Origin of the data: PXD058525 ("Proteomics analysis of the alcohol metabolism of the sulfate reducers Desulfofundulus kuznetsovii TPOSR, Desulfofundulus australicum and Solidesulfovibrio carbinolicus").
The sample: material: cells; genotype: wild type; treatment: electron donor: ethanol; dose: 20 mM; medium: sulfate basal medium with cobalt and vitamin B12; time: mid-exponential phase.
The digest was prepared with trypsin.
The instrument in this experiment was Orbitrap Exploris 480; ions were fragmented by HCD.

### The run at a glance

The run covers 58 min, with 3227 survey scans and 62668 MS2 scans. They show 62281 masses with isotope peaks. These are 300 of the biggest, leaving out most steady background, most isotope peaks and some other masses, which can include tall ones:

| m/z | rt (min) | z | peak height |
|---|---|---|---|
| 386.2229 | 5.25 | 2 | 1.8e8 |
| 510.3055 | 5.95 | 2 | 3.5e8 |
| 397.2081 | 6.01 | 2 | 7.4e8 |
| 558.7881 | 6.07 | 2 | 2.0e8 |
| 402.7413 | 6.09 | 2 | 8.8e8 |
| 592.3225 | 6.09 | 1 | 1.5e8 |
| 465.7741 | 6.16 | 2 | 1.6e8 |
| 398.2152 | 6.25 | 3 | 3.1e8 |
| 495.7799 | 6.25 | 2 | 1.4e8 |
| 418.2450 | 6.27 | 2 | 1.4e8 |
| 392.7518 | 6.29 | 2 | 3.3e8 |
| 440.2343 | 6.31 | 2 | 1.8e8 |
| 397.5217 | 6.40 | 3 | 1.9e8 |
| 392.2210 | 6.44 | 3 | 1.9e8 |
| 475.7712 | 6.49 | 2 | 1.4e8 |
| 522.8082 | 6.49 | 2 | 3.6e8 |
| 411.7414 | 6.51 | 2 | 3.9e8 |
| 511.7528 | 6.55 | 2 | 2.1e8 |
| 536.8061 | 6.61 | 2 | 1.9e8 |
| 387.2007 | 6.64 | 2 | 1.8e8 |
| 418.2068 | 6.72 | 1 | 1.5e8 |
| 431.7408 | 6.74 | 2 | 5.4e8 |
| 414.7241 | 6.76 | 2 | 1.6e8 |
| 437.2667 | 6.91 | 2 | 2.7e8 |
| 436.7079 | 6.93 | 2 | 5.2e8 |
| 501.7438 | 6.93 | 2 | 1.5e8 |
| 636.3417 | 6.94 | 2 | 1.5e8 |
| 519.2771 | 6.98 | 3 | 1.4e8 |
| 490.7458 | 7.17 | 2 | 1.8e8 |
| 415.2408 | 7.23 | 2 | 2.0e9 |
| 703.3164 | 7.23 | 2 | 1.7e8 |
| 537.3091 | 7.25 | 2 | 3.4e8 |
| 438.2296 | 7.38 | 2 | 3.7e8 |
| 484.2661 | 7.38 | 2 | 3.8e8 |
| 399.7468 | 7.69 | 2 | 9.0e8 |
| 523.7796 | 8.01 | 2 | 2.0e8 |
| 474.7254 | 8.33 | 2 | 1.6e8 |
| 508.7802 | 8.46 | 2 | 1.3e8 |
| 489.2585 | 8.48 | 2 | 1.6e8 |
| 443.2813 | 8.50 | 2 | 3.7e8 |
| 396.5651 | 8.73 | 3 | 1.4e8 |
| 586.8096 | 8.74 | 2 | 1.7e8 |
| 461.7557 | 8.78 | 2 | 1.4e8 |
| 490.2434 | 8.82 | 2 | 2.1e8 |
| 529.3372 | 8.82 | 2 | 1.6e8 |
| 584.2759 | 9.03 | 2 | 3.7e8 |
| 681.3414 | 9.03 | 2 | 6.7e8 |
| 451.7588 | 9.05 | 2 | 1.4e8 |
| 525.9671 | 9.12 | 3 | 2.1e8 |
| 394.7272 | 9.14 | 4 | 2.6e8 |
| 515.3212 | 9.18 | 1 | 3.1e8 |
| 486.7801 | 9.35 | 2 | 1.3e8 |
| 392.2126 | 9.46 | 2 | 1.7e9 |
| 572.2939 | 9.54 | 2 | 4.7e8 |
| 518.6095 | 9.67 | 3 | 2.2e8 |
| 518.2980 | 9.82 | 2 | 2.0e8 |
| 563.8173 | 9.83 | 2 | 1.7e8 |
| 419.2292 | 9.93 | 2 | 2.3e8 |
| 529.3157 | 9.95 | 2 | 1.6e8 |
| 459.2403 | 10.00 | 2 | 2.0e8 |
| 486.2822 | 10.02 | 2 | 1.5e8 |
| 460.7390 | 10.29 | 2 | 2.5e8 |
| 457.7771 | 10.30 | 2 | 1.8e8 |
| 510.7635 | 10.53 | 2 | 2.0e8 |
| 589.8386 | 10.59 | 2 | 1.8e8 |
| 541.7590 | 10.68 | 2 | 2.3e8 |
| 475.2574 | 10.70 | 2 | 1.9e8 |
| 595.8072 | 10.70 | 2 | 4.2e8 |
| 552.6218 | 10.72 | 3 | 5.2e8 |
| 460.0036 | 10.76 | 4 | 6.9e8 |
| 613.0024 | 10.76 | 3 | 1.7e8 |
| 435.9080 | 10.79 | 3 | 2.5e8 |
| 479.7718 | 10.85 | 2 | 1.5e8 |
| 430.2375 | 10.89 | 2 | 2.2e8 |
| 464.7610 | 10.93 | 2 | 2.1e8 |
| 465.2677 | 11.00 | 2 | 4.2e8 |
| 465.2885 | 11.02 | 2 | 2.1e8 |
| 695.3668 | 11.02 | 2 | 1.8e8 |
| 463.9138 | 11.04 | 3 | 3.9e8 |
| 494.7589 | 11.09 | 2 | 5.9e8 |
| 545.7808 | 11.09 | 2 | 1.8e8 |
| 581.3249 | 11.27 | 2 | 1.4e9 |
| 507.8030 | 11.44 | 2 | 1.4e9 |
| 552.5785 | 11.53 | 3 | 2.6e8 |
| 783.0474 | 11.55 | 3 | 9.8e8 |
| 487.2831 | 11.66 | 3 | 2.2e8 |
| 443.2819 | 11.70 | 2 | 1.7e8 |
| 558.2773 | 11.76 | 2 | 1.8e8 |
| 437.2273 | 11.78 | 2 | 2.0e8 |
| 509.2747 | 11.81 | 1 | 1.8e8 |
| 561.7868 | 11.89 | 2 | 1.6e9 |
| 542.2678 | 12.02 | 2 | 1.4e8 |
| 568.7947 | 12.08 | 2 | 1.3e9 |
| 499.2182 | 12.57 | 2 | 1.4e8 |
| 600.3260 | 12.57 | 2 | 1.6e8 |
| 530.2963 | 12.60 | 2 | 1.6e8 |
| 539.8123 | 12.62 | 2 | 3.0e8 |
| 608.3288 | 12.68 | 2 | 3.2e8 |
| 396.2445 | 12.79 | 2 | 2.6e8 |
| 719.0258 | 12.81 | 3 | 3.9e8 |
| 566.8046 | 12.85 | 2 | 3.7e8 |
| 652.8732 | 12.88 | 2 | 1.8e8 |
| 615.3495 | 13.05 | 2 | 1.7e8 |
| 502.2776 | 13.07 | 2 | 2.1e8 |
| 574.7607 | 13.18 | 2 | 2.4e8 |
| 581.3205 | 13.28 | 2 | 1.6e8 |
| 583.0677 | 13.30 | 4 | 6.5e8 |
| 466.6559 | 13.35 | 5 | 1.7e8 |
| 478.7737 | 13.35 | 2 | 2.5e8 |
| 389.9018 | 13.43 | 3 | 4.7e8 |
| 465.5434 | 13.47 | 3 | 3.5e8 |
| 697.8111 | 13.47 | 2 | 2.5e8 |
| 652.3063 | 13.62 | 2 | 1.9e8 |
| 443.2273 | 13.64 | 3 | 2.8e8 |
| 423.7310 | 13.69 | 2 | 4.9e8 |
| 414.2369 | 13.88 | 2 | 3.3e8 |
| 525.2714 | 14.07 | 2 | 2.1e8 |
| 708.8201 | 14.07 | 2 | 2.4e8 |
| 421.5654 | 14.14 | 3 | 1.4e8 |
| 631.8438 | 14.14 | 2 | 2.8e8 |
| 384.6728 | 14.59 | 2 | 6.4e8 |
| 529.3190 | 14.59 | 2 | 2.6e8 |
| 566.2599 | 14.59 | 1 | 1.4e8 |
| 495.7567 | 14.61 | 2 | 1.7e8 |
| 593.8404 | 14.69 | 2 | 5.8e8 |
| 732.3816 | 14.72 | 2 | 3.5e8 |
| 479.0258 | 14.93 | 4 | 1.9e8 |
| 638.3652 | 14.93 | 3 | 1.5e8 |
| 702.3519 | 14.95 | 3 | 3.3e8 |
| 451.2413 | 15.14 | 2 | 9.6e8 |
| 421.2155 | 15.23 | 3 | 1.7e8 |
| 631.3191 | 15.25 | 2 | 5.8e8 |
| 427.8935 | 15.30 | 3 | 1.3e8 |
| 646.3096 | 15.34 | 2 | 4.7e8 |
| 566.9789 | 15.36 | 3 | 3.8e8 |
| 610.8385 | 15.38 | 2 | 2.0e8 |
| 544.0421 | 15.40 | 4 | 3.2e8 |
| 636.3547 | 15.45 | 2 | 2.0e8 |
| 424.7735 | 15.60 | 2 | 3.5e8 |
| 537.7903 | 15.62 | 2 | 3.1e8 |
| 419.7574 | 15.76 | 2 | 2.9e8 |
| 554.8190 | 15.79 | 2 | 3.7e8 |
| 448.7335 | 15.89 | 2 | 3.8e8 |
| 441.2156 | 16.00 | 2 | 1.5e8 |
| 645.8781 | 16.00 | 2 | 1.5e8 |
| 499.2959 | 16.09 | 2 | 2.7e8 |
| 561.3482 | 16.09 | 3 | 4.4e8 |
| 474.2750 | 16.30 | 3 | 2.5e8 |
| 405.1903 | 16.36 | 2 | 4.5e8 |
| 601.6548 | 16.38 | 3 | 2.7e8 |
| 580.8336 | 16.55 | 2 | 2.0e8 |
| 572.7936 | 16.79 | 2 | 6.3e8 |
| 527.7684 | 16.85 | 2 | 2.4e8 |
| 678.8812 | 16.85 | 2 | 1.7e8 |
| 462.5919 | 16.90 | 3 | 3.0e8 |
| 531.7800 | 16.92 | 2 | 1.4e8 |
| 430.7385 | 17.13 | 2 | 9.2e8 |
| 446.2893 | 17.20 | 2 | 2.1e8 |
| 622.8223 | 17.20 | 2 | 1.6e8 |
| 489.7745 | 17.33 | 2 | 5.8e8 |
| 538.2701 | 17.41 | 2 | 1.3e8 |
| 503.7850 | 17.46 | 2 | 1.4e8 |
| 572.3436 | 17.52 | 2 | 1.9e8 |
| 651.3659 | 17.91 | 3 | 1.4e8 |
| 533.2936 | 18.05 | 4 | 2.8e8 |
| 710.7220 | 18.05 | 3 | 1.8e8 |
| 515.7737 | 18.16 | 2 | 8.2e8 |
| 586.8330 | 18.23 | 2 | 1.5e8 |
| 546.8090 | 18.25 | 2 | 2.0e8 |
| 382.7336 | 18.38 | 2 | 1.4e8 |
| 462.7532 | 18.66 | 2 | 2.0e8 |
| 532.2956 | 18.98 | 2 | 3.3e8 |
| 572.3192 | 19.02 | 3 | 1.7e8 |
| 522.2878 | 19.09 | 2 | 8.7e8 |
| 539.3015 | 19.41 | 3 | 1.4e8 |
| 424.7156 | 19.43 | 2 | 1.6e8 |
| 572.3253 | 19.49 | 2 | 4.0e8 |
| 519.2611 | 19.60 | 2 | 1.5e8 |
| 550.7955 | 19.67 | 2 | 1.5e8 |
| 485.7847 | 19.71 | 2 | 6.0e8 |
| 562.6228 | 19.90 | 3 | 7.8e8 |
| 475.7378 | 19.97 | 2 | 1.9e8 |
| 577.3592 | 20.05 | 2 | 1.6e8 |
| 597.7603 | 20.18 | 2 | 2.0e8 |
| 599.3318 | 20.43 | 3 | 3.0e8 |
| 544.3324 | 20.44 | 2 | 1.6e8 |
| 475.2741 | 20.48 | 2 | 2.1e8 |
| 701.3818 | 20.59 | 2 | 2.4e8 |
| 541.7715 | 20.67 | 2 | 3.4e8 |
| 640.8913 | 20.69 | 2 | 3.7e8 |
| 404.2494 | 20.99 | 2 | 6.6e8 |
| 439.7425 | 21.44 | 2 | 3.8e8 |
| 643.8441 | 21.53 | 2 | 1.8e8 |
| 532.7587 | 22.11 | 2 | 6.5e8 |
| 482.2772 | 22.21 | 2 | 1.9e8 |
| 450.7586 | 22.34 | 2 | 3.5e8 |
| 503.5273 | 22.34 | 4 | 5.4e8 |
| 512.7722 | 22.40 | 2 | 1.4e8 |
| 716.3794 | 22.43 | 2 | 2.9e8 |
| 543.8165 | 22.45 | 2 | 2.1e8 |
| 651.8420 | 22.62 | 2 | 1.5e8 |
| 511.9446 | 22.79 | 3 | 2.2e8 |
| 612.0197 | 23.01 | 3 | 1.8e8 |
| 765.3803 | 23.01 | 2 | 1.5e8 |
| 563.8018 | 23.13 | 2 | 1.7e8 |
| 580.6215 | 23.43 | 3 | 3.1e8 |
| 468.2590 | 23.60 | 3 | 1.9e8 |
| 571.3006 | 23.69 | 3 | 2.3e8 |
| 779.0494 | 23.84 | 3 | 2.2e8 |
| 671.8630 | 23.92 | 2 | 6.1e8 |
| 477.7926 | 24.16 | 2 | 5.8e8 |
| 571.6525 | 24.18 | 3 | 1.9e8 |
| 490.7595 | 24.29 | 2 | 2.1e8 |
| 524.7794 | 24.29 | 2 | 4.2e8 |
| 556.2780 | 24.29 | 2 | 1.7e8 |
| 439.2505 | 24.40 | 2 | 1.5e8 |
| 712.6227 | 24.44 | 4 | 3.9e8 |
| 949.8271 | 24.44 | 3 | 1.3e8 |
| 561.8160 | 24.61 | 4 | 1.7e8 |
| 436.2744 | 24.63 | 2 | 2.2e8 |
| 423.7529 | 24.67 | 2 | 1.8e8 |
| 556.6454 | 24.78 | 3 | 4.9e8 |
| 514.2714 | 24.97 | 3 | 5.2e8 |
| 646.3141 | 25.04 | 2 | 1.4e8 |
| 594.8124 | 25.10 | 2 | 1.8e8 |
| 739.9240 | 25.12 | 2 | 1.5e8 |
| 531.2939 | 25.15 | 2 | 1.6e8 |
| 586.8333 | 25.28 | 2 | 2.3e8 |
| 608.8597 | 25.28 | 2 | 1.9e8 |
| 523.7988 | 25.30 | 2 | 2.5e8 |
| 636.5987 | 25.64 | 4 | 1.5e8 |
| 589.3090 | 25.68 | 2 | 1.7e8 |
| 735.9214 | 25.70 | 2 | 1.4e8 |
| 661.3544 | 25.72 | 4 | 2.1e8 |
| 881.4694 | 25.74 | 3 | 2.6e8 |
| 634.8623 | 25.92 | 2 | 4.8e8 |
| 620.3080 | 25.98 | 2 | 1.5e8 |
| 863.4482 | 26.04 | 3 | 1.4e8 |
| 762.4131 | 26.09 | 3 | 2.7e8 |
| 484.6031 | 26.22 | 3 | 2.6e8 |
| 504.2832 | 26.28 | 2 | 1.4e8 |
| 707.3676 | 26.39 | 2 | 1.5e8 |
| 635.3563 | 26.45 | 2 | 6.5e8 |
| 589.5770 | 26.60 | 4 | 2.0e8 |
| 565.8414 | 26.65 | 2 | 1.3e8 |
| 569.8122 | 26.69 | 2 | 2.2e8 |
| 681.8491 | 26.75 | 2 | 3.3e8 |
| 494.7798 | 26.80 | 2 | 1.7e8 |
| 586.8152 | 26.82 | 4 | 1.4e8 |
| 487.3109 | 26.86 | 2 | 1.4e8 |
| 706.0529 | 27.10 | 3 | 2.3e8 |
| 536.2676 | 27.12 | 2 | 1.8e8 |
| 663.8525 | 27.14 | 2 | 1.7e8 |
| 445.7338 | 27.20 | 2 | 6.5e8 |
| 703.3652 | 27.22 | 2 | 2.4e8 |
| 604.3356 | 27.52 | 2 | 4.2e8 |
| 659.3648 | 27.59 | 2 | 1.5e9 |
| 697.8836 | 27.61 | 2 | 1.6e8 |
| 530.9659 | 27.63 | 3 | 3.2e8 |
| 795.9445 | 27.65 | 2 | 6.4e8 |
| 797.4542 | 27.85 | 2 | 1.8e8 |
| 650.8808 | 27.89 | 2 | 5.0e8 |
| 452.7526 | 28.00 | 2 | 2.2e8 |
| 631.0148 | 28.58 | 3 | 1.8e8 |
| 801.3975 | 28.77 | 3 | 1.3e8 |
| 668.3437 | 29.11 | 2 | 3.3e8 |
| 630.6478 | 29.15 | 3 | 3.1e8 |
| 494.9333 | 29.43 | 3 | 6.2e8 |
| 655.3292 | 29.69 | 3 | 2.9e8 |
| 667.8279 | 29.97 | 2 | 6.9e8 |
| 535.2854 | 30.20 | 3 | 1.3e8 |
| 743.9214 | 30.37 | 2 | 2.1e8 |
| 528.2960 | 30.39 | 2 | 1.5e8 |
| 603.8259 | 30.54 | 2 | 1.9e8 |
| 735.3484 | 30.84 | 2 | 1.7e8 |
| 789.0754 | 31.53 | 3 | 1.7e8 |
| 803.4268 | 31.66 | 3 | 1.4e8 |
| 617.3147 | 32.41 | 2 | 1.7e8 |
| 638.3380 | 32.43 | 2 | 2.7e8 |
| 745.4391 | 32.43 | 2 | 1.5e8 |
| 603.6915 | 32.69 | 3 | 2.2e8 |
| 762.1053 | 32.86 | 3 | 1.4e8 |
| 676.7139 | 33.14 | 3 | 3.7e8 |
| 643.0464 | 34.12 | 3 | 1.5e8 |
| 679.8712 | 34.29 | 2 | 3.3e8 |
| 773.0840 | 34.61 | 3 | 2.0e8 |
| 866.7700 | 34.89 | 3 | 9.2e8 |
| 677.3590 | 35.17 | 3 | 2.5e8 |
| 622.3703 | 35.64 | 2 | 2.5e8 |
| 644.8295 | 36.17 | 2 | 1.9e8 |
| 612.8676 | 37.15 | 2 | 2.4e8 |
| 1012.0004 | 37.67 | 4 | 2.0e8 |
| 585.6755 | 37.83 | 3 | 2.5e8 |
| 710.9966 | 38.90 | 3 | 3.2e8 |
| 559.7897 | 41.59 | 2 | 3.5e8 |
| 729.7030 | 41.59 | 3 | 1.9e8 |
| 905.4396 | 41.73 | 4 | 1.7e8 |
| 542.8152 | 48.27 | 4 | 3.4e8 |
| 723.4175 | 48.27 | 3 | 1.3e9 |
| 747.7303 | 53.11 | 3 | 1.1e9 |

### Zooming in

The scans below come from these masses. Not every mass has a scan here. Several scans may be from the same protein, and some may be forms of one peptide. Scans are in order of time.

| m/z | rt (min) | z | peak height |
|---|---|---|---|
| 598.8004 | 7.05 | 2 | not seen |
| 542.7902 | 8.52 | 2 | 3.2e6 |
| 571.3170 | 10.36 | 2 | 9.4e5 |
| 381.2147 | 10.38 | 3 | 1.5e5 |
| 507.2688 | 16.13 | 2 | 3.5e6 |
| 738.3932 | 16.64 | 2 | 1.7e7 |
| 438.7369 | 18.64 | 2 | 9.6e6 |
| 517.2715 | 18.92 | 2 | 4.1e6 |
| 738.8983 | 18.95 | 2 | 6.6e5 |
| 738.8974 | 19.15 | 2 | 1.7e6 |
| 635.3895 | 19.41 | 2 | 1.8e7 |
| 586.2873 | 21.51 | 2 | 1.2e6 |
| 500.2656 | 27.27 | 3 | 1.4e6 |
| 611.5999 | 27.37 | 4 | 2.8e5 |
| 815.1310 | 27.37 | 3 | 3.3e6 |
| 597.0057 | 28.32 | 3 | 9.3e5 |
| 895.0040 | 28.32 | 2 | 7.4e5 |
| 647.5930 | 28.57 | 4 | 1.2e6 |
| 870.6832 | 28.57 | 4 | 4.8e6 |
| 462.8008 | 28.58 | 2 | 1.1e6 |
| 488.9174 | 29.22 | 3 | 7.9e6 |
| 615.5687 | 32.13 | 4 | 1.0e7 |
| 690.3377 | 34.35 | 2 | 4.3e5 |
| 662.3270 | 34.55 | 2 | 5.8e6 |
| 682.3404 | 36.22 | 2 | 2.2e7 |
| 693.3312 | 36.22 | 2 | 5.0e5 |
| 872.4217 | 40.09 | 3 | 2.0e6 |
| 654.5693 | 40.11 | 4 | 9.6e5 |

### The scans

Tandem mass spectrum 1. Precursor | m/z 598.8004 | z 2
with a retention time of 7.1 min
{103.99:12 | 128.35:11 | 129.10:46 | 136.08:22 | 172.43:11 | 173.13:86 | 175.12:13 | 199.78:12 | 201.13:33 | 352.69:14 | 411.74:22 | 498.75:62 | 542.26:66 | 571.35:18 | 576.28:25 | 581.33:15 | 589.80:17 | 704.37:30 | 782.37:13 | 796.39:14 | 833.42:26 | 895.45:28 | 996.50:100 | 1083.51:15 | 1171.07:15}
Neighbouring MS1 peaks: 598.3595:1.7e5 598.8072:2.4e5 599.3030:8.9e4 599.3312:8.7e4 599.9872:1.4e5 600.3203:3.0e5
Best match: ISYEKESANR (good, 95%)
Peak assignments: 136.08 is imm. Y, 173.13 is a2, 175.12 is y1, 201.13 is b2, 352.69 is y6^2, 498.75 is y8^2, 542.26 is y9^2, 576.28 is y5, 589.80 is precursor-H2O^2, 704.37 is y6, 833.42 is y7, 996.50 is y8, 1083.51 is y9

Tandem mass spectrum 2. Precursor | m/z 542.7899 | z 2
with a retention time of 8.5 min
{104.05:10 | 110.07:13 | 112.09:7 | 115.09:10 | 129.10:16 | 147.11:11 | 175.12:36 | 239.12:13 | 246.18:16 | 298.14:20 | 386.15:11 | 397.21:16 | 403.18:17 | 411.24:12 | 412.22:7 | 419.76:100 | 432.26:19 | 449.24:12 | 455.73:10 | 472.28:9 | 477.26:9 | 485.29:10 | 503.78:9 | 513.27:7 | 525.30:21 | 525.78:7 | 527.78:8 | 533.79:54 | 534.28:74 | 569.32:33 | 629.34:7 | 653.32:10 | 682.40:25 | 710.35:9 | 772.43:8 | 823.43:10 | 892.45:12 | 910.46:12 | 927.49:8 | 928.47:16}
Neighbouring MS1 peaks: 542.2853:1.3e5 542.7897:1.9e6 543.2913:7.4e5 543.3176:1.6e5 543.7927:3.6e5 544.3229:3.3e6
Best match: MDRIHGISR (firm, 99%)
Peak assignments: 104.05 is imm. M, 110.07 is imm. H, 112.09 is imm. R-NH3, 175.12 is y1, 386.15 is b3-NH3, 403.18 is b3, 411.24 is y7-NH3^2, 412.22 is b7^2, 419.76 is y7^2, 432.26 is y4, 455.73 is b8^2, 533.79 is precursor-H2O^2, 534.28 is precursor-NH3^2, 569.32 is y5, 653.32 is b5, 682.40 is y6, 710.35 is b6, 823.43 is b7, 892.45 is b8-H2O, 910.46 is b8

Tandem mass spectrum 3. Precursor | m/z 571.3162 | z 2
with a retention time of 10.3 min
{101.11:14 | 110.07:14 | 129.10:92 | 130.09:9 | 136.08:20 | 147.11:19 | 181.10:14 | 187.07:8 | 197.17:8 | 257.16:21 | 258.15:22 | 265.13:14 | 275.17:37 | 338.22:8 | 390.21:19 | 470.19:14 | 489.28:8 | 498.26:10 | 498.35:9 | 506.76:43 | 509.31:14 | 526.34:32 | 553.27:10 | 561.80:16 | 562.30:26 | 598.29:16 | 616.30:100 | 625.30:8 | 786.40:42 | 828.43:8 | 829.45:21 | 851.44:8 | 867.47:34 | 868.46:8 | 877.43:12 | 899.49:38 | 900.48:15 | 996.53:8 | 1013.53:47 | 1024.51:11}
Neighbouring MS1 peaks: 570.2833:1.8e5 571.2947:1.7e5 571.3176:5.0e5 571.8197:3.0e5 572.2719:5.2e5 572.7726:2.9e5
Best match: KNLGLPEDQK (firm, 99%)
Peak assignments: 101.11 is a1, 129.10 is y1-H2O, 130.09 is y1-NH3, 147.11 is y1, 257.16 is y2-H2O, 258.15 is y2-NH3, 275.17 is y2, 338.22 is b3-H2O, 390.21 is y3, 470.19 is PEDQ internal, 498.26 is b9^2, 498.35 is a5, 509.31 is b5-NH3, 526.34 is b5, 562.30 is precursor-H2O^2, 598.29 is y5-H2O, 616.30 is y5, 786.40 is y7, 867.47 is b8, 899.49 is y8, 1013.53 is y9

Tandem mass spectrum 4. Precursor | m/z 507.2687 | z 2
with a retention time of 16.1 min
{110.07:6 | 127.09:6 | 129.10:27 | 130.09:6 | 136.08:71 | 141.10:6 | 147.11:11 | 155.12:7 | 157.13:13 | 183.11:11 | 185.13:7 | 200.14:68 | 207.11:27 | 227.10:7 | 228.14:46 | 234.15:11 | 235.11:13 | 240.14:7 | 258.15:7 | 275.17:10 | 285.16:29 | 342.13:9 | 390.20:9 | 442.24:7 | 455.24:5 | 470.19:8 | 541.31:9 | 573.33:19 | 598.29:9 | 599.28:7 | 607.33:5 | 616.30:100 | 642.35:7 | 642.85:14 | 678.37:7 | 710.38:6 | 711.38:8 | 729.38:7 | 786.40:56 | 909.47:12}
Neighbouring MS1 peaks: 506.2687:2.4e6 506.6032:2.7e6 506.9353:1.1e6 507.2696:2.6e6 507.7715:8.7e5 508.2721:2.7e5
Compared with scan 3, the neutral mass is about 128.09 Da lighter. The peaks in common include that scan's y1, y2, y3, y5 and y7.
Best match: NLGLPEDQK (firm, 99%)
Peak assignments: 129.10 is y1-H2O, 130.09 is y1-NH3, 147.11 is y1, 200.14 is a2, 227.10 is PE internal, 228.14 is b2, 258.15 is y2-NH3, 275.17 is y2, 285.16 is b3, 342.13 is PED internal, 390.20 is y3, 470.19 is PEDQ internal, 598.29 is y5-H2O, 599.28 is y5-NH3, 616.30 is y5, 729.38 is y6, 786.40 is y7

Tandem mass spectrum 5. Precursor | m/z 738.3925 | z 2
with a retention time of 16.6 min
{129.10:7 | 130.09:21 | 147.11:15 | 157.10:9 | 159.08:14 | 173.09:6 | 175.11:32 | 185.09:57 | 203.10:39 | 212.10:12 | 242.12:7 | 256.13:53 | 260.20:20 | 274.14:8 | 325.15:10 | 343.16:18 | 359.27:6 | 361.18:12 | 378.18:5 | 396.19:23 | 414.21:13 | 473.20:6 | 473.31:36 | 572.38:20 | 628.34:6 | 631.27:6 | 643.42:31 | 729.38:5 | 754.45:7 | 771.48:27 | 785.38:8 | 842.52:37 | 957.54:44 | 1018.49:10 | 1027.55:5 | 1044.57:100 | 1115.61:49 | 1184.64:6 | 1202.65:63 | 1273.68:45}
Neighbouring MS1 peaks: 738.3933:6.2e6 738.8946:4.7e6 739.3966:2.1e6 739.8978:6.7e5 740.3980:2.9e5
Best match: TTASASDAQAVNVIK (firm, 99%)
Peak assignments: 129.10 is y1-H2O, 130.09 is y1-NH3, 147.11 is y1, 159.08 is AS internal, 173.09 is TA internal, 175.11 is a2, 185.09 is b2-H2O, 203.10 is b2, 256.13 is b3-H2O, 260.20 is y2, 274.14 is b3, 343.16 is b4-H2O, 359.27 is y3, 361.18 is b4, 473.31 is y4, 572.38 is y5, 628.34 is y13-H2O^2, 643.42 is y6, 754.45 is y7-NH3, 771.48 is y7, 842.52 is y8, 957.54 is y9, 1027.55 is y10-NH3, 1044.57 is y10, 1115.61 is y11, 1184.64 is y12-H2O, 1202.65 is y12, 1273.68 is y13

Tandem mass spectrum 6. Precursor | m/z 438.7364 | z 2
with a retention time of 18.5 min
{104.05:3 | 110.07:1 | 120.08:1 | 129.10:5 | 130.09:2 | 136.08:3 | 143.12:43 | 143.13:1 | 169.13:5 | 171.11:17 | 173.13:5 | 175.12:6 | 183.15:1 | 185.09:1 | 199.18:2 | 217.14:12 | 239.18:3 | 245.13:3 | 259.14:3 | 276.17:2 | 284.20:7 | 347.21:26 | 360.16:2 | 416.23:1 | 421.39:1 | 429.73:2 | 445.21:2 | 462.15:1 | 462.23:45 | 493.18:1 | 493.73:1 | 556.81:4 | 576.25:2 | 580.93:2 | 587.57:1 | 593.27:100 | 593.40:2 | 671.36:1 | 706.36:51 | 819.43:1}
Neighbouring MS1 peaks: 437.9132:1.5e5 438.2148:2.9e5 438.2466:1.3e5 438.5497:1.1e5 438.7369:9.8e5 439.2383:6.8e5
Best match: GLIMDATR (firm, 99%)
Peak assignments: 104.05 is imm. M, 143.12 is a2, 171.11 is b2, 175.12 is y1, 217.14 is IM-CO internal, 245.13 is IM internal, 259.14 is y2-NH3, 276.17 is y2, 284.20 is b3, 347.21 is y3, 360.16 is IMD internal, 429.73 is precursor-H2O^2, 445.21 is y4-NH3, 462.23 is y4, 576.25 is y5-NH3, 593.27 is y5, 706.36 is y6

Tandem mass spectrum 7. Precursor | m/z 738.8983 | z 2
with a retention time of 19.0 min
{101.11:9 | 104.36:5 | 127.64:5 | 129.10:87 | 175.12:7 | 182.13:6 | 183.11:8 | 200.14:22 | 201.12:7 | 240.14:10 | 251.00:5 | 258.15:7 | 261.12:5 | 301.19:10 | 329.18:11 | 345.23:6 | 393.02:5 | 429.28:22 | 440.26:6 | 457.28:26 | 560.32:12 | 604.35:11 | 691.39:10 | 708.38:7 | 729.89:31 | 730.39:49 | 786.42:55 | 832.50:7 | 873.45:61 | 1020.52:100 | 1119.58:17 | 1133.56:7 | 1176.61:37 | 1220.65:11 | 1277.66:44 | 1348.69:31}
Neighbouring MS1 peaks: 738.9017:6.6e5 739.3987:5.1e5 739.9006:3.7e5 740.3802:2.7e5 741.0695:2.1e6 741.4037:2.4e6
Best match: KATGVFSPENTLGR (firm, 99%)
Peak assignments: 101.11 is a1, 175.12 is y1, 182.13 is b2-H2O, 183.11 is b2-NH3, 200.14 is b2, 240.14 is TGV-H2O internal, 258.15 is TGV internal, 301.19 is b3, 329.18 is NTL internal, 345.23 is y3, 429.28 is a5, 440.26 is b5-NH3, 457.28 is b5, 560.32 is y5, 604.35 is b6, 729.89 is precursor-H2O^2, 730.39 is precursor-NH3^2, 786.42 is y7, 873.45 is y8, 1020.52 is y9, 1119.58 is y10, 1176.61 is y11, 1277.66 is y12, 1348.69 is y13

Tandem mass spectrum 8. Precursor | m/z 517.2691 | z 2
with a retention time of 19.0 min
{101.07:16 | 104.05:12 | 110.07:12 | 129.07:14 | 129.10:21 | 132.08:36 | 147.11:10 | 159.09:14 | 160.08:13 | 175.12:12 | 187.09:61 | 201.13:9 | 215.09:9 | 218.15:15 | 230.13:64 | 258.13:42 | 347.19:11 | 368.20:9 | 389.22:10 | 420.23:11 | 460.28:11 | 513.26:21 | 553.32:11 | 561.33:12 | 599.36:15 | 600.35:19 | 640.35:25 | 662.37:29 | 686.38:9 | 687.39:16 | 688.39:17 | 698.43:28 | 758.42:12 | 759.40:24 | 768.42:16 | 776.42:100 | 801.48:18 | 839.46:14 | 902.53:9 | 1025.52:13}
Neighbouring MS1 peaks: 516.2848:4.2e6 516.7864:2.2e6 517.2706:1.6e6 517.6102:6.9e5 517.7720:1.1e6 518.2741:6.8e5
Best match: AWNTTLEAK (good, 90%)
Peak assignments: 129.10 is y1-H2O, 147.11 is y1, 159.09 is imm. W, 201.13 is y2-NH3, 218.15 is y2, 230.13 is a2, 258.13 is b2, 347.19 is y3, 460.28 is y4, 561.33 is y5, 662.37 is y6, 759.40 is y7-NH3, 776.42 is y7

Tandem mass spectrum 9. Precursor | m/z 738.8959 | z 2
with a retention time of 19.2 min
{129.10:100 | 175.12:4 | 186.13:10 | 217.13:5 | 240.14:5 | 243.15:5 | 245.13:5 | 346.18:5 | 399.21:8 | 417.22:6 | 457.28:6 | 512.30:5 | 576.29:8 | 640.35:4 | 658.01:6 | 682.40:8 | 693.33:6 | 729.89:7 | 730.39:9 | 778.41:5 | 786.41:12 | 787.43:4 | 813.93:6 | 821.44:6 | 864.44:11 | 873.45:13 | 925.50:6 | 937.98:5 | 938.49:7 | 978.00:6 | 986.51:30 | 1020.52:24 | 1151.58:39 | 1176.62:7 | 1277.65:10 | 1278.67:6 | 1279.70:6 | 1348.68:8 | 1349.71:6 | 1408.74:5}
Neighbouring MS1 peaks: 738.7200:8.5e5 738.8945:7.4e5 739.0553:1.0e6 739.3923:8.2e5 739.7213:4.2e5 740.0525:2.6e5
The same precursor as scan 7 and at about the same time. Recurring here: scan 7's b5, y1, y7, y8, y9, y11, y12 and y13.
Best match: KATGVFSPENTLGR (firm, 99%)
Peak assignments: 175.12 is y1, 457.28 is b5, 729.89 is precursor-H2O^2, 730.39 is precursor-NH3^2, 786.41 is y7, 873.45 is y8, 1020.52 is y9, 1176.62 is y11, 1277.65 is y12, 1348.68 is y13
Looks chimeric with: GGKPFTAFEKPENEGLIHSR, charge 3, m/z 738.72; its peaks: 243.15 is b3, 399.21 is y3, 512.30 is y4, 1151.58 is y10

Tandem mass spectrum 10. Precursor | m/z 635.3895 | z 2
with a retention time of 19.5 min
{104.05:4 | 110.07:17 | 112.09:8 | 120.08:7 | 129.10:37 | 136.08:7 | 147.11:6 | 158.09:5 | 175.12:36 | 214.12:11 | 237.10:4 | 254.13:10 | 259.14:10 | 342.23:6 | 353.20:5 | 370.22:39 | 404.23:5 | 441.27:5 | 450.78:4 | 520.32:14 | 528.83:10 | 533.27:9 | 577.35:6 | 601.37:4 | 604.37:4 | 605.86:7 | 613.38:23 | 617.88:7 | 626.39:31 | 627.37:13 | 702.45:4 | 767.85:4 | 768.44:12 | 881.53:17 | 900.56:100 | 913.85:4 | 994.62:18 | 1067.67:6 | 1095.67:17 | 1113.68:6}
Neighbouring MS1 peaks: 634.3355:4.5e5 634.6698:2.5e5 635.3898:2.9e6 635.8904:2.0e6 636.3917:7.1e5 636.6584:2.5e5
Best match: VNRPTSLLLTR (firm, 99%)
Peak assignments: 112.09 is imm. R-NH3, 158.09 is y1-NH3, 175.12 is y1, 214.12 is b2, 259.14 is y2-NH3, 342.23 is a3, 353.20 is b3-NH3, 370.22 is b3, 441.27 is b8^2, 450.78 is y8^2, 520.32 is y9-NH3^2, 528.83 is y9^2, 577.35 is y10-NH3^2, 626.39 is precursor-H2O^2, 702.45 is y6, 768.44 is b7, 881.53 is b8, 900.56 is y8, 994.62 is b9, 1095.67 is b10

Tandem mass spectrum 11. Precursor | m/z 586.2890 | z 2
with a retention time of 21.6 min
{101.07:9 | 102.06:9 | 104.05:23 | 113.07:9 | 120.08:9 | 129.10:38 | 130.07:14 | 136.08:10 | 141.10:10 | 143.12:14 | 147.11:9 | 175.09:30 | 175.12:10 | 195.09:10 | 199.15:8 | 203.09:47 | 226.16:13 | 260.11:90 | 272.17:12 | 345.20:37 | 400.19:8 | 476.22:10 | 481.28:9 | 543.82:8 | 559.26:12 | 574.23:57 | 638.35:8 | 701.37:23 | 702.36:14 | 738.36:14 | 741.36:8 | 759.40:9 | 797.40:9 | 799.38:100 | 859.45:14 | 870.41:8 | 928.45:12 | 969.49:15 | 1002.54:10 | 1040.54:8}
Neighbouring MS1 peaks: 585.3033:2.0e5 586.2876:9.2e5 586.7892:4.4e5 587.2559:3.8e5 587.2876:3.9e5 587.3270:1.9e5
Best match: unassigned

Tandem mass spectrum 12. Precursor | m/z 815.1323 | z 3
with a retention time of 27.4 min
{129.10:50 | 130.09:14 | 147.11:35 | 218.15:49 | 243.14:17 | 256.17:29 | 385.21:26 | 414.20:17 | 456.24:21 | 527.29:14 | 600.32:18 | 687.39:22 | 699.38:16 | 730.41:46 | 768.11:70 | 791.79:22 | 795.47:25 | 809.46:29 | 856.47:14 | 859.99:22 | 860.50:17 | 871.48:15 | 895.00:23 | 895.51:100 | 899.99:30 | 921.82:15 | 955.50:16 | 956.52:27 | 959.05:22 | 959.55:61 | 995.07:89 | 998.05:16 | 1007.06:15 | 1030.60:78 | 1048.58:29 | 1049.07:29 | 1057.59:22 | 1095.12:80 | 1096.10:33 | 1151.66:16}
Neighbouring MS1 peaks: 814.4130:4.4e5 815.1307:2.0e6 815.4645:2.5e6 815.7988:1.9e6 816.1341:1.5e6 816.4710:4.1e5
Best match: AAIEAAKAETSRPSMIIGLTTIAK (good, 90%)
Peak assignments: 129.10 is y1-H2O, 130.09 is y1-NH3, 147.11 is y1, 218.15 is y2, 256.17 is b3, 385.21 is b4, 456.24 is b5, 527.29 is b6, 600.32 is b12^2, 809.46 is precursor-NH3^3, 895.00 is y17^2, 959.05 is y18^2, 998.05 is b20-NH3^2

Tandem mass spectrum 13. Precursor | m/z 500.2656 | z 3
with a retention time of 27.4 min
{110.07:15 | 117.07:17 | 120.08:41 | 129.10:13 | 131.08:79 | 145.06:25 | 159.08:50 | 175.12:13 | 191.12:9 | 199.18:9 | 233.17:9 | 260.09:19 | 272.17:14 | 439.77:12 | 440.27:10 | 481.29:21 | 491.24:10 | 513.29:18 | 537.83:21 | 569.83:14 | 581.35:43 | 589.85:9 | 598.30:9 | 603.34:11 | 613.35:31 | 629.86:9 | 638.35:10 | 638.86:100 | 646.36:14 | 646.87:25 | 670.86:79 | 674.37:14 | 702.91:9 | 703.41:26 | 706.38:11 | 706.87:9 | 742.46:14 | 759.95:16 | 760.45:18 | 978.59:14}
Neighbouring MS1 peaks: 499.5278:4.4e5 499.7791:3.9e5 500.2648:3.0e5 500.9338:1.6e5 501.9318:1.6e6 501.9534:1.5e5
Best match: unassigned

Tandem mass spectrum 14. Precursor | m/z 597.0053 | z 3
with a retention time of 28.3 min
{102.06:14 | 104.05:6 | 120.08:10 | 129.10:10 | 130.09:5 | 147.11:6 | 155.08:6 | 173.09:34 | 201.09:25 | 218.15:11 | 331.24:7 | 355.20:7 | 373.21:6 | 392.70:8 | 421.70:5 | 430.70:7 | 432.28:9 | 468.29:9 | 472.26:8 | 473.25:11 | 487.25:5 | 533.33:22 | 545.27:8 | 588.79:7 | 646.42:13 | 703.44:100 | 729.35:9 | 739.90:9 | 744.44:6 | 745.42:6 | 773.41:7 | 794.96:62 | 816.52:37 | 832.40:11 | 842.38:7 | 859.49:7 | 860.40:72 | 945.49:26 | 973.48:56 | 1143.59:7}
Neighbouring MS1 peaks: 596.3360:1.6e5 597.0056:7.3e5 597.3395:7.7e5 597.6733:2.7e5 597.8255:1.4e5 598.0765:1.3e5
Best match: AETSRPSMIIGLTTIAK (firm, 99%)
Peak assignments: 102.06 is imm. E, 104.05 is imm. M, 129.10 is y1-H2O, 130.09 is y1-NH3, 147.11 is y1, 173.09 is a2, 201.09 is b2, 218.15 is y2, 331.24 is y3, 373.21 is GLTT internal, 421.70 is b8-H2O^2, 430.70 is b8^2, 432.28 is y4, 487.25 is b9^2, 533.33 is y5, 545.27 is b5, 646.42 is y6, 703.44 is y7, 729.35 is b7, 744.44 is y14^2, 794.96 is y15^2, 816.52 is y8, 832.40 is a8, 842.38 is b8-H2O, 859.49 is y16^2, 860.40 is b8, 945.49 is a9, 973.48 is b9, 1143.59 is b11

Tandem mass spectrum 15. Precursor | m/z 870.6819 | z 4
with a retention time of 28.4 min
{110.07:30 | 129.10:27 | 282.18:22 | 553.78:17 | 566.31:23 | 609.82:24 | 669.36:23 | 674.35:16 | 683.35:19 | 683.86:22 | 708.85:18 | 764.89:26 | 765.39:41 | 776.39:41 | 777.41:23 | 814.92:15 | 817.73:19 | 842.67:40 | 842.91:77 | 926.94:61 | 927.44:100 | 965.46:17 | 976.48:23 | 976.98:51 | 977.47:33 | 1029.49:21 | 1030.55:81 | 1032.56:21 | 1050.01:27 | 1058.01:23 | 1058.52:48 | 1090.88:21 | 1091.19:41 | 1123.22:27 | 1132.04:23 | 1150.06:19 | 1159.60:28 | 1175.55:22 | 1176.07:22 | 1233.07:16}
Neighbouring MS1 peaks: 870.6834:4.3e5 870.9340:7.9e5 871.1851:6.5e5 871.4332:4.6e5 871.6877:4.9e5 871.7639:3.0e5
Best match: IPALHVFTHDSFYVGEDGPTHEPIEQTSSLR (good, 90%)
Peak assignments: 110.07 is imm. H, 282.18 is b3, 566.31 is b10^2, 609.82 is b11^2, 674.35 is y6-NH3, 683.35 is b12^2, 683.86 is b12^2 isotope, 764.89 is b13^2, 765.39 is b13^2 isotope, 776.39 is y14^2, 926.94 is y17^2, 927.44 is y17^2 isotope, 976.48 is y18^2, 976.98 is y18^2 isotope, 1030.55 is y9, 1058.01 is y19^2, 1058.52 is y19^2 isotope, 1159.60 is y10

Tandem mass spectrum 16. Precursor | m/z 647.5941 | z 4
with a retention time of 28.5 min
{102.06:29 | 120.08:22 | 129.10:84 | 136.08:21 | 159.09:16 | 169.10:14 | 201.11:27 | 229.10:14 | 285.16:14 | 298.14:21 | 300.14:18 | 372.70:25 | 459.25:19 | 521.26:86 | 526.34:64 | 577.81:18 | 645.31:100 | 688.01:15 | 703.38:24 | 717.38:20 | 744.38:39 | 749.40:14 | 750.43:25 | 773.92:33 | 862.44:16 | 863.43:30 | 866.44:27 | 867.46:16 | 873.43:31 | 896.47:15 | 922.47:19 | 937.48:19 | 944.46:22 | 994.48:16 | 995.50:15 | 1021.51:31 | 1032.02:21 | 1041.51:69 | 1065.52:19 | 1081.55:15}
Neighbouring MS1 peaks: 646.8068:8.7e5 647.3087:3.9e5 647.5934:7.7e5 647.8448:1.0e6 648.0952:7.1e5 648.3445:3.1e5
Best match: KNLGLPEDQKFYLPAEVGEHFR (good, 90%)
Peak assignments: 102.06 is imm. E, 120.08 is imm. F, 136.08 is imm. Y, 169.10 is PA internal, 285.16 is NLG internal, 298.14 is PAE internal, 372.70 is y6^2, 459.25 is y3, 521.26 is y9^2, 526.34 is b5, 577.81 is y10^2, 645.31 is y5, 688.01 is y17^3, 717.38 is b12^2, 744.38 is y6, 773.92 is b13^2, 867.46 is b8, 873.43 is y7, 944.46 is y8, 1041.51 is y9

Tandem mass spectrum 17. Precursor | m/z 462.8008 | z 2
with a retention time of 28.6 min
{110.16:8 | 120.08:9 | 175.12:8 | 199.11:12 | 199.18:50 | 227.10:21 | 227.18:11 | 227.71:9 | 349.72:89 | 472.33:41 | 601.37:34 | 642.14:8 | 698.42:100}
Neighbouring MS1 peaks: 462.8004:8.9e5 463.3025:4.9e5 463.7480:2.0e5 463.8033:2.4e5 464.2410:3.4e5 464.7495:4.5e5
Best match: LLPELAIR (firm, 98%)
Peak assignments: 175.12 is y1, 199.11 is PE-CO internal, 199.18 is a2, 227.10 is PE internal, 227.18 is b2, 349.72 is y6^2, 472.33 is y4, 601.37 is y5, 698.42 is y6

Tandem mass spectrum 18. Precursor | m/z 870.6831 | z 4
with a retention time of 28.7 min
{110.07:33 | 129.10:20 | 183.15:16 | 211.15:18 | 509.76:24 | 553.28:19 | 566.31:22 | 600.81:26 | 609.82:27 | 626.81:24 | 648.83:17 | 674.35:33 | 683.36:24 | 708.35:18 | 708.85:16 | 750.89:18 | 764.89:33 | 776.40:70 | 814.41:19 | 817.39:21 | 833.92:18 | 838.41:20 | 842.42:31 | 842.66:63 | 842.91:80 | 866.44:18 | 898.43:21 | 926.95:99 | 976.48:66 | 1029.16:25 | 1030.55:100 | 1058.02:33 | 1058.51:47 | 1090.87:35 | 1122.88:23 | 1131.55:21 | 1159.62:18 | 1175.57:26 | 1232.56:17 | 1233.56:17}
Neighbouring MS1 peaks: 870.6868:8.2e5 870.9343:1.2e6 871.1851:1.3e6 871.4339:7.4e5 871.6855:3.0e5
The same precursor as scan 15 and at about the same time. The peaks in common include scan 15's b12^2, b13^2, y9, y10, y14^2, y17^2, y18^2 and y19^2.
Best match: IPALHVFTHDSFYVGEDGPTHEPIEQTSSLR (firm, 99%)
Peak assignments: 110.07 is imm. H, 183.15 is a2, 211.15 is b2, 566.31 is b10^2, 600.81 is b11-H2O^2, 609.82 is b11^2, 648.83 is y11^2, 674.35 is y6-NH3, 683.36 is b12^2, 764.89 is b13^2, 776.40 is y14^2, 814.41 is b14^2, 817.39 is b22^3, 833.92 is y15^2, 842.42 is y30^4, 842.66 is y30^4 isotope, 842.91 is y30^4 2nd isotope, 866.44 is precursor-NH3^4, 898.43 is y16^2, 926.95 is y17^2, 976.48 is y18^2, 1029.16 is y27^3, 1030.55 is y9, 1058.02 is y19^2, 1122.88 is y30^3, 1131.55 is y20^2, 1159.62 is y10, 1232.56 is y22^2

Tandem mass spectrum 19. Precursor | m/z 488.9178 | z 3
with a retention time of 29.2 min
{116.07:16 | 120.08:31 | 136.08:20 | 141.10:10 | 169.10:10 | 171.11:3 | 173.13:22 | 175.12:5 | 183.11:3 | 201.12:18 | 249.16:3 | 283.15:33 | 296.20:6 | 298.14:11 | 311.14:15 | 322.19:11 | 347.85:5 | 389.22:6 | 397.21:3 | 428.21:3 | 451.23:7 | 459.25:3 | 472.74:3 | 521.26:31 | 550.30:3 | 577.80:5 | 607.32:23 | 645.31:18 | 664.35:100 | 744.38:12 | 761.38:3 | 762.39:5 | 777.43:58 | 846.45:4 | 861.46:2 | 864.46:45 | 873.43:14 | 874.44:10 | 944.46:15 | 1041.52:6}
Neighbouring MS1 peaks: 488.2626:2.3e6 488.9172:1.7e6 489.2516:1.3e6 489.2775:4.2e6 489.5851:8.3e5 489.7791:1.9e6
Against scan 16, this peptide measures about 1122.62 Da lighter. The peaks in common include scan 16's y3, y5, y6, y7, y8, y9, y9^2 and y10^2.
Best match: FYLPAEVGEHFR (firm, 99%)
Peak assignments: 120.08 is imm. F, 136.08 is imm. Y, 175.12 is y1, 283.15 is a2, 298.14 is PAE internal, 311.14 is b2, 322.19 is y2, 347.85 is y9^3, 397.21 is PAEV internal, 428.21 is y7-H2O^2, 459.25 is y3, 472.74 is y8^2, 521.26 is y9^2, 577.80 is y10^2, 645.31 is y5, 744.38 is y6, 873.43 is y7, 944.46 is y8, 1041.52 is y9
Looks chimeric with: LSLGGVEFR, charge 2, m/z 489.28; its peaks: 201.12 is b2, 451.23 is y3, 550.30 is y4, 607.32 is y5, 664.35 is y6, 777.43 is y7, 864.46 is y8

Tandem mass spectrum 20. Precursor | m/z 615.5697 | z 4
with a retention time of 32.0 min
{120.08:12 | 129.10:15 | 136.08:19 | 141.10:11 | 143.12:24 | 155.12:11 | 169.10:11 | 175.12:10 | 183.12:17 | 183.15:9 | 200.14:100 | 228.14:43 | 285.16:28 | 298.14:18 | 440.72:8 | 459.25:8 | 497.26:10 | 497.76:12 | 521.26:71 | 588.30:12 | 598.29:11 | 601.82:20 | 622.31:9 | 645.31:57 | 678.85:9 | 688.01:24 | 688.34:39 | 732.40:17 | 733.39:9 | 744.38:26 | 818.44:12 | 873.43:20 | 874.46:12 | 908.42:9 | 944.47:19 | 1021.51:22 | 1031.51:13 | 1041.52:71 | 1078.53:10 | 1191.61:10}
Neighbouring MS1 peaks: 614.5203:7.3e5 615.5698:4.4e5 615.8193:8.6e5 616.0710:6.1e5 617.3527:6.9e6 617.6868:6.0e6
Relative to scan 16, this peptide measures about 128.10 Da lighter. The peaks in common include that scan's y3, y5, y6, y7, y8, y9, y9^2 and y17^3.
Best match: NLGLPEDQKFYLPAEVGEHFR (firm, 99%)
Peak assignments: 120.08 is imm. F, 136.08 is imm. Y, 141.10 is PA-CO internal, 169.10 is PA internal, 175.12 is y1, 200.14 is a2, 228.14 is b2, 285.16 is b3, 298.14 is PAE internal, 459.25 is y3, 521.26 is y9^2, 588.30 is y4, 598.29 is PEDQK internal, 645.31 is y5, 688.01 is y17^3, 744.38 is y6, 873.43 is y7, 944.47 is y8, 1031.51 is y17^2, 1041.52 is y9

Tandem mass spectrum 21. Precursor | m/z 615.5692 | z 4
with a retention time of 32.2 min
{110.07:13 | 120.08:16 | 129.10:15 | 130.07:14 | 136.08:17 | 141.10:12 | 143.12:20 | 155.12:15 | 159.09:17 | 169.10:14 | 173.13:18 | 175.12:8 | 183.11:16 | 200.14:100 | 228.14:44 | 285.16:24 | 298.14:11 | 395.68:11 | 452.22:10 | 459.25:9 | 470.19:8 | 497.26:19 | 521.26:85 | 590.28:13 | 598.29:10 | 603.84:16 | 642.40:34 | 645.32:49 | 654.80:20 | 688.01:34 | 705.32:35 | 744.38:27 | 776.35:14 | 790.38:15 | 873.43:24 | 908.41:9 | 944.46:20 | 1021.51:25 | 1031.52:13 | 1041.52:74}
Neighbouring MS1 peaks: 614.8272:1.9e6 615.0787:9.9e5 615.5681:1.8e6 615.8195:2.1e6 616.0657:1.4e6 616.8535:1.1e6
The same precursor as scan 20 and at about the same time. Recurring here: that scan's y5, y6, y7, y8, y9, y9^2, y17^2 and y17^3.
Best match: NLGLPEDQKFYLPAEVGEHFR (firm, 99%)
Peak assignments: 110.07 is imm. H, 120.08 is imm. F, 136.08 is imm. Y, 141.10 is PA-CO internal, 169.10 is PA internal, 175.12 is y1, 200.14 is a2, 228.14 is b2, 285.16 is b3, 298.14 is PAE internal, 459.25 is y3, 470.19 is PEDQ internal, 521.26 is y9^2, 598.29 is PEDQK internal, 645.32 is y5, 688.01 is y17^3, 744.38 is y6, 873.43 is y7, 944.46 is y8, 1031.52 is y17^2, 1041.52 is y9

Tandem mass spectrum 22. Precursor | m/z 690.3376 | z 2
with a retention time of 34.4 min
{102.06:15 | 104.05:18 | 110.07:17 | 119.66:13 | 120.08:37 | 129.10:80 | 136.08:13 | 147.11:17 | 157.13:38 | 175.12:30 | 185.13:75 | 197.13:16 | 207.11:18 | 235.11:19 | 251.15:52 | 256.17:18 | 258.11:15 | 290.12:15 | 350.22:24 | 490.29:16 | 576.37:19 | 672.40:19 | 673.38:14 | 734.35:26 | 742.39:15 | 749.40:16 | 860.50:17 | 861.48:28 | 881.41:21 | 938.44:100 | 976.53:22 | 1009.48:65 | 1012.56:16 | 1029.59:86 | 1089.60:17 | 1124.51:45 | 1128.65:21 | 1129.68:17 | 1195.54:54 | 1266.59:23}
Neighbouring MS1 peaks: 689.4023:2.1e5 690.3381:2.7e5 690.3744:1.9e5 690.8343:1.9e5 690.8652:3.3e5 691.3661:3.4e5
Best match: LAADAGFEDLW(ox)R (fair, 75%)
Peak assignments: 102.06 is imm. E, 120.08 is imm. F, 157.13 is a2, 175.12 is y1, 185.13 is b2, 256.17 is b3, 258.11 is AAD internal, 490.29 is y3, 734.35 is y5, 881.41 is y6, 938.44 is y7, 1009.48 is y8, 1124.51 is y9, 1195.54 is y10, 1266.59 is y11

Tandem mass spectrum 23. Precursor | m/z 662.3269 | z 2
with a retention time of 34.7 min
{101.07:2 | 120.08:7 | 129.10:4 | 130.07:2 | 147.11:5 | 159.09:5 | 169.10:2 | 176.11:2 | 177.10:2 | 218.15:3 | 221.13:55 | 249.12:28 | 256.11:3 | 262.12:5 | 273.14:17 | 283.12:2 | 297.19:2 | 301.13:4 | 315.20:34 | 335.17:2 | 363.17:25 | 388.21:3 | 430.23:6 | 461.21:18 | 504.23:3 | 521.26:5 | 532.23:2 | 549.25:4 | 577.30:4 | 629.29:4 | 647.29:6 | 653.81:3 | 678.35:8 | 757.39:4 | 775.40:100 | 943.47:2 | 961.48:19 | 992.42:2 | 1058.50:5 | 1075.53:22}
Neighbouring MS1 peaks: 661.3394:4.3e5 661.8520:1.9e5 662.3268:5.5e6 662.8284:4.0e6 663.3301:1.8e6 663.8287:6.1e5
Best match: TFNWPTFDPAK (firm, 99%)
Peak assignments: 120.08 is imm. F, 129.10 is y1-H2O, 147.11 is y1, 159.09 is imm. W, 169.10 is PA internal, 218.15 is y2, 221.13 is a2, 249.12 is b2, 262.12 is FN internal, 273.14 is NW-CO internal, 297.19 is y3-H2O, 301.13 is NW internal, 315.20 is y3, 335.17 is a3, 363.17 is b3, 388.21 is y7^2, 430.23 is y4, 461.21 is PTFD internal, 521.26 is a4, 532.23 is b4-NH3, 549.25 is b4, 577.30 is y5, 629.29 is PTFDPA internal, 653.81 is precursor-NH3^2, 678.35 is y6, 757.39 is y7-H2O, 775.40 is y7, 943.47 is y8-H2O, 961.48 is y8, 992.42 is b8-NH3, 1058.50 is y9-NH3, 1075.53 is y9

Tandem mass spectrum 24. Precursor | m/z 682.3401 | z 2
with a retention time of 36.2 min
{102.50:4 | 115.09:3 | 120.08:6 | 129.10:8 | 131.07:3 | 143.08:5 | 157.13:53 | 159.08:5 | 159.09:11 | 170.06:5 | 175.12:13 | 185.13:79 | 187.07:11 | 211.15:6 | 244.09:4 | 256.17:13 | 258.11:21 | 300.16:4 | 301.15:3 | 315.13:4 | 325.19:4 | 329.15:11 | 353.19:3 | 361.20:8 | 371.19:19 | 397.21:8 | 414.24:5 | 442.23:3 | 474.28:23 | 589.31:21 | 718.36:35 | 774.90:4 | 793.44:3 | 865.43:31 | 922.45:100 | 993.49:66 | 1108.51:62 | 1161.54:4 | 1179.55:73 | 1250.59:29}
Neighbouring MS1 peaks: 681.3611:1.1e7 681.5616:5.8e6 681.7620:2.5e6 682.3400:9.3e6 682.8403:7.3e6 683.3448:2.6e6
Best match: LAADAGFEDLWR (firm, 99%)
Peak assignments: 115.09 is AA-CO internal, 120.08 is imm. F, 143.08 is AA internal, 157.13 is a2, 159.08 is AD-CO internal, 159.09 is imm. W, 175.12 is y1, 185.13 is b2, 187.07 is AD internal, 244.09 is DAG internal, 256.17 is b3, 258.11 is AAD internal, 315.13 is ADAG internal, 329.15 is AADA internal, 353.19 is b4-H2O, 361.20 is y2, 371.19 is b4, 414.24 is a5, 442.23 is b5, 474.28 is y3, 589.31 is y4, 718.36 is y5, 865.43 is y6, 922.45 is y7, 993.49 is y8, 1108.51 is y9, 1161.54 is y10-H2O, 1179.55 is y10, 1250.59 is y11

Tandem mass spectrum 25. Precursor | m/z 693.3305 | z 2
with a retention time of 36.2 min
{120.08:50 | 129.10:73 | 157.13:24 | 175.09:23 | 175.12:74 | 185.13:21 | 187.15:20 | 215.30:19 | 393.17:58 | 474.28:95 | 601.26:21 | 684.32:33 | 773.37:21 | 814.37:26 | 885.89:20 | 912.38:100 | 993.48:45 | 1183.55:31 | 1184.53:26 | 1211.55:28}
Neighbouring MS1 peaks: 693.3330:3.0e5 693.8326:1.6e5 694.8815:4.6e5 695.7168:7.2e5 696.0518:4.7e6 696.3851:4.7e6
Best match: LAADAGFEDLWR plus a sodium ion in place of a proton (+21.982 Da), site not determined (tentative, 40%)
Peak assignments: 120.08 is imm. F, 157.13 is a2, 175.12 is y1, 185.13 is b2, 393.17 is b4, 474.28 is y3, 601.26 is y10^2, 684.32 is precursor-H2O^2, 912.38 is b9, 993.48 is y8, 1211.55 is b11

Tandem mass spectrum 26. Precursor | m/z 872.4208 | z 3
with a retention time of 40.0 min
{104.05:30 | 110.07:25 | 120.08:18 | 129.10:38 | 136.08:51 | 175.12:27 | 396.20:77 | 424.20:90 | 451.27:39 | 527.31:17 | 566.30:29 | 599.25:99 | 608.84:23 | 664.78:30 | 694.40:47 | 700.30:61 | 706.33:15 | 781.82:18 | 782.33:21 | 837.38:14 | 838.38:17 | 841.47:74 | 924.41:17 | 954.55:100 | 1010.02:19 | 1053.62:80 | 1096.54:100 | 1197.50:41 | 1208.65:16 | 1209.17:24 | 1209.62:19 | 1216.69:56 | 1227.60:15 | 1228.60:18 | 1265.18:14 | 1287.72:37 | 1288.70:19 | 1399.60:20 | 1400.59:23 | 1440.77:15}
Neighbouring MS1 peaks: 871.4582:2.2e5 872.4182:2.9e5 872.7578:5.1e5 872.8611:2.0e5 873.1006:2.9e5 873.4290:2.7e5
Best match: AASGHPGGAMSSADMAYVLFKDYLR (firm, 99%)
Peak assignments: 104.05 is imm. M, 110.07 is imm. H, 120.08 is imm. F, 136.08 is imm. Y, 175.12 is y1, 396.20 is a5, 424.20 is b5, 451.27 is y3, 527.31 is y8^2, 566.30 is y4, 599.25 is b14^2, 608.84 is y9^2, 664.78 is b15^2, 694.40 is y5, 700.30 is b16^2, 706.33 is b9, 781.82 is b17^2, 782.33 is b17^2 isotope, 837.38 is b10, 841.47 is y6, 924.41 is b11, 954.55 is y7, 1053.62 is y8, 1096.54 is y20^2, 1197.50 is b14, 1216.69 is y9, 1228.60 is y23-NH3^2, 1287.72 is y10, 1399.60 is b16, 1400.59 is b16 isotope

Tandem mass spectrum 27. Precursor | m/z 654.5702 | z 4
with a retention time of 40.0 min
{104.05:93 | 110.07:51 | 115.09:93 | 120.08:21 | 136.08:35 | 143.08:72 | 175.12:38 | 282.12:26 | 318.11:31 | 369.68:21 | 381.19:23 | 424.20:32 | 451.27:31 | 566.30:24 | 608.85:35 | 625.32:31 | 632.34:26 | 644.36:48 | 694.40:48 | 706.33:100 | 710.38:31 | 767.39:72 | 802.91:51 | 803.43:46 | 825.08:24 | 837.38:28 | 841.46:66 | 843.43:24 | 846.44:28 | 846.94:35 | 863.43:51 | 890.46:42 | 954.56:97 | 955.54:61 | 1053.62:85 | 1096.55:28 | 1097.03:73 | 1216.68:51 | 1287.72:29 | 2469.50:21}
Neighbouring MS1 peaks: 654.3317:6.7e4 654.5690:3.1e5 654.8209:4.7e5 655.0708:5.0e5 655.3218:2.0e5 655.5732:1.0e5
The same neutral mass as scan 26, in a different charge state and at about the same time. The peaks in common include scan 26's y5, y6, y7, y8, y9, y9^2, y10 and y20^2.
Best match: AASGHPGGAMSSADMAYVLFKDYLR (firm, 99%)
Peak assignments: 104.05 is imm. M, 110.07 is imm. H, 115.09 is a2, 120.08 is imm. F, 136.08 is imm. Y, 143.08 is b2, 175.12 is y1, 282.12 is SGH internal, 318.11 is ADM internal, 424.20 is b5, 451.27 is y3, 566.30 is y4, 608.85 is y9^2, 644.36 is y10^2, 694.40 is y5, 706.33 is b9, 767.39 is y12^2, 802.91 is y13^2, 825.08 is y23^3, 837.38 is b10, 841.46 is y6, 846.44 is y14^2, 846.94 is y14^2 isotope, 954.56 is y7, 1053.62 is y8, 1096.55 is y20^2, 1216.68 is y9, 1287.72 is y10

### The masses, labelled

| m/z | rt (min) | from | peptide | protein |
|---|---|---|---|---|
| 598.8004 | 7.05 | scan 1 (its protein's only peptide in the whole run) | ISYEKESANR | BrnT family toxin (A0A4P6HXG1) (rests on one peptide) |
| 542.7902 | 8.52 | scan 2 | MDRIHGISR | tkt |
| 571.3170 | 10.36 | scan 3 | KNLGLPEDQK | tkt |
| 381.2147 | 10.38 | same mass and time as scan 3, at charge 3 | KNLGLPEDQK | tkt |
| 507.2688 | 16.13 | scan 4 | NLGLPEDQK | tkt |
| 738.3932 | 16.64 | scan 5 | TTASASDAQAVNVIK | tkt |
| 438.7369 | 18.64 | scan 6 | GLIMDATR | tkt |
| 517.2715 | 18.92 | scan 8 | AWNTTLEAK | tkt |
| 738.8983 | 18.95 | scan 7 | KATGVFSPENTLGR | tkt |
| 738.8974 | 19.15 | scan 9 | KATGVFSPENTLGR | tkt |
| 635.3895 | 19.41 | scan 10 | VNRPTSLLLTR | tkt |
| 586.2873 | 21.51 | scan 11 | not assigned | - |
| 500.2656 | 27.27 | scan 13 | not assigned | - |
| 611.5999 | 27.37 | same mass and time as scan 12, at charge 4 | AAIEAAKAETSRPSMIIGLTTIAK | tkt |
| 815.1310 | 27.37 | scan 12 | AAIEAAKAETSRPSMIIGLTTIAK | tkt |
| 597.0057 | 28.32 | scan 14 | AETSRPSMIIGLTTIAK | tkt |
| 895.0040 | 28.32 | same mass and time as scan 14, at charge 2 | AETSRPSMIIGLTTIAK | tkt |
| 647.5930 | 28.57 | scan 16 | KNLGLPEDQKFYLPAEVGEHFR | tkt |
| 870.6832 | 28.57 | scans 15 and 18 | IPALHVFTHDSFYVGEDGPTHEPIEQTSSLR | tkt |
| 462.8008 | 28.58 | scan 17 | LLPELAIR | tkt |
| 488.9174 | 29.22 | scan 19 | FYLPAEVGEHFR | tkt |
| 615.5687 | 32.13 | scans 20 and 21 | NLGLPEDQKFYLPAEVGEHFR | tkt |
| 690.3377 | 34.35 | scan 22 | LAADAGFEDLW(ox)R (uncertain) | tkt, if the peptide is right |
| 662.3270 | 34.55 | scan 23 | TFNWPTFDPAK | tkt |
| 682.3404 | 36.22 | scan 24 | LAADAGFEDLWR | tkt |
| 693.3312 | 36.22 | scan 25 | LAADAGFEDLWR with a sodium ion in place of a proton (+21.982 Da) (unlocalised) (only a guess) | tkt, if the peptide is right |
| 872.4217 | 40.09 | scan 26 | AASGHPGGAMSSADMAYVLFKDYLR | tkt |
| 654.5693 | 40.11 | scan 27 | AASGHPGGAMSSADMAYVLFKDYLR | tkt |

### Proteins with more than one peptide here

- Scans 2, 3, 4, 5, 6, 7, 8, 9, 10, 12, 14, 15, 16, 17, 18, 19, 20, 21, 23, 24, 26 and 27: 18 peptides of Transketolase (tkt, A0A4P6HQN8, Solidesulfovibrio carbinolicus). These scans cover residues 2-24, 26-50, 225-248, 274-295, 307-327, 337-347, 387-400, 450-480, 507-517, 570-577 and 624-632 of its 664 residues. Scans 22 and 25 may belong here too.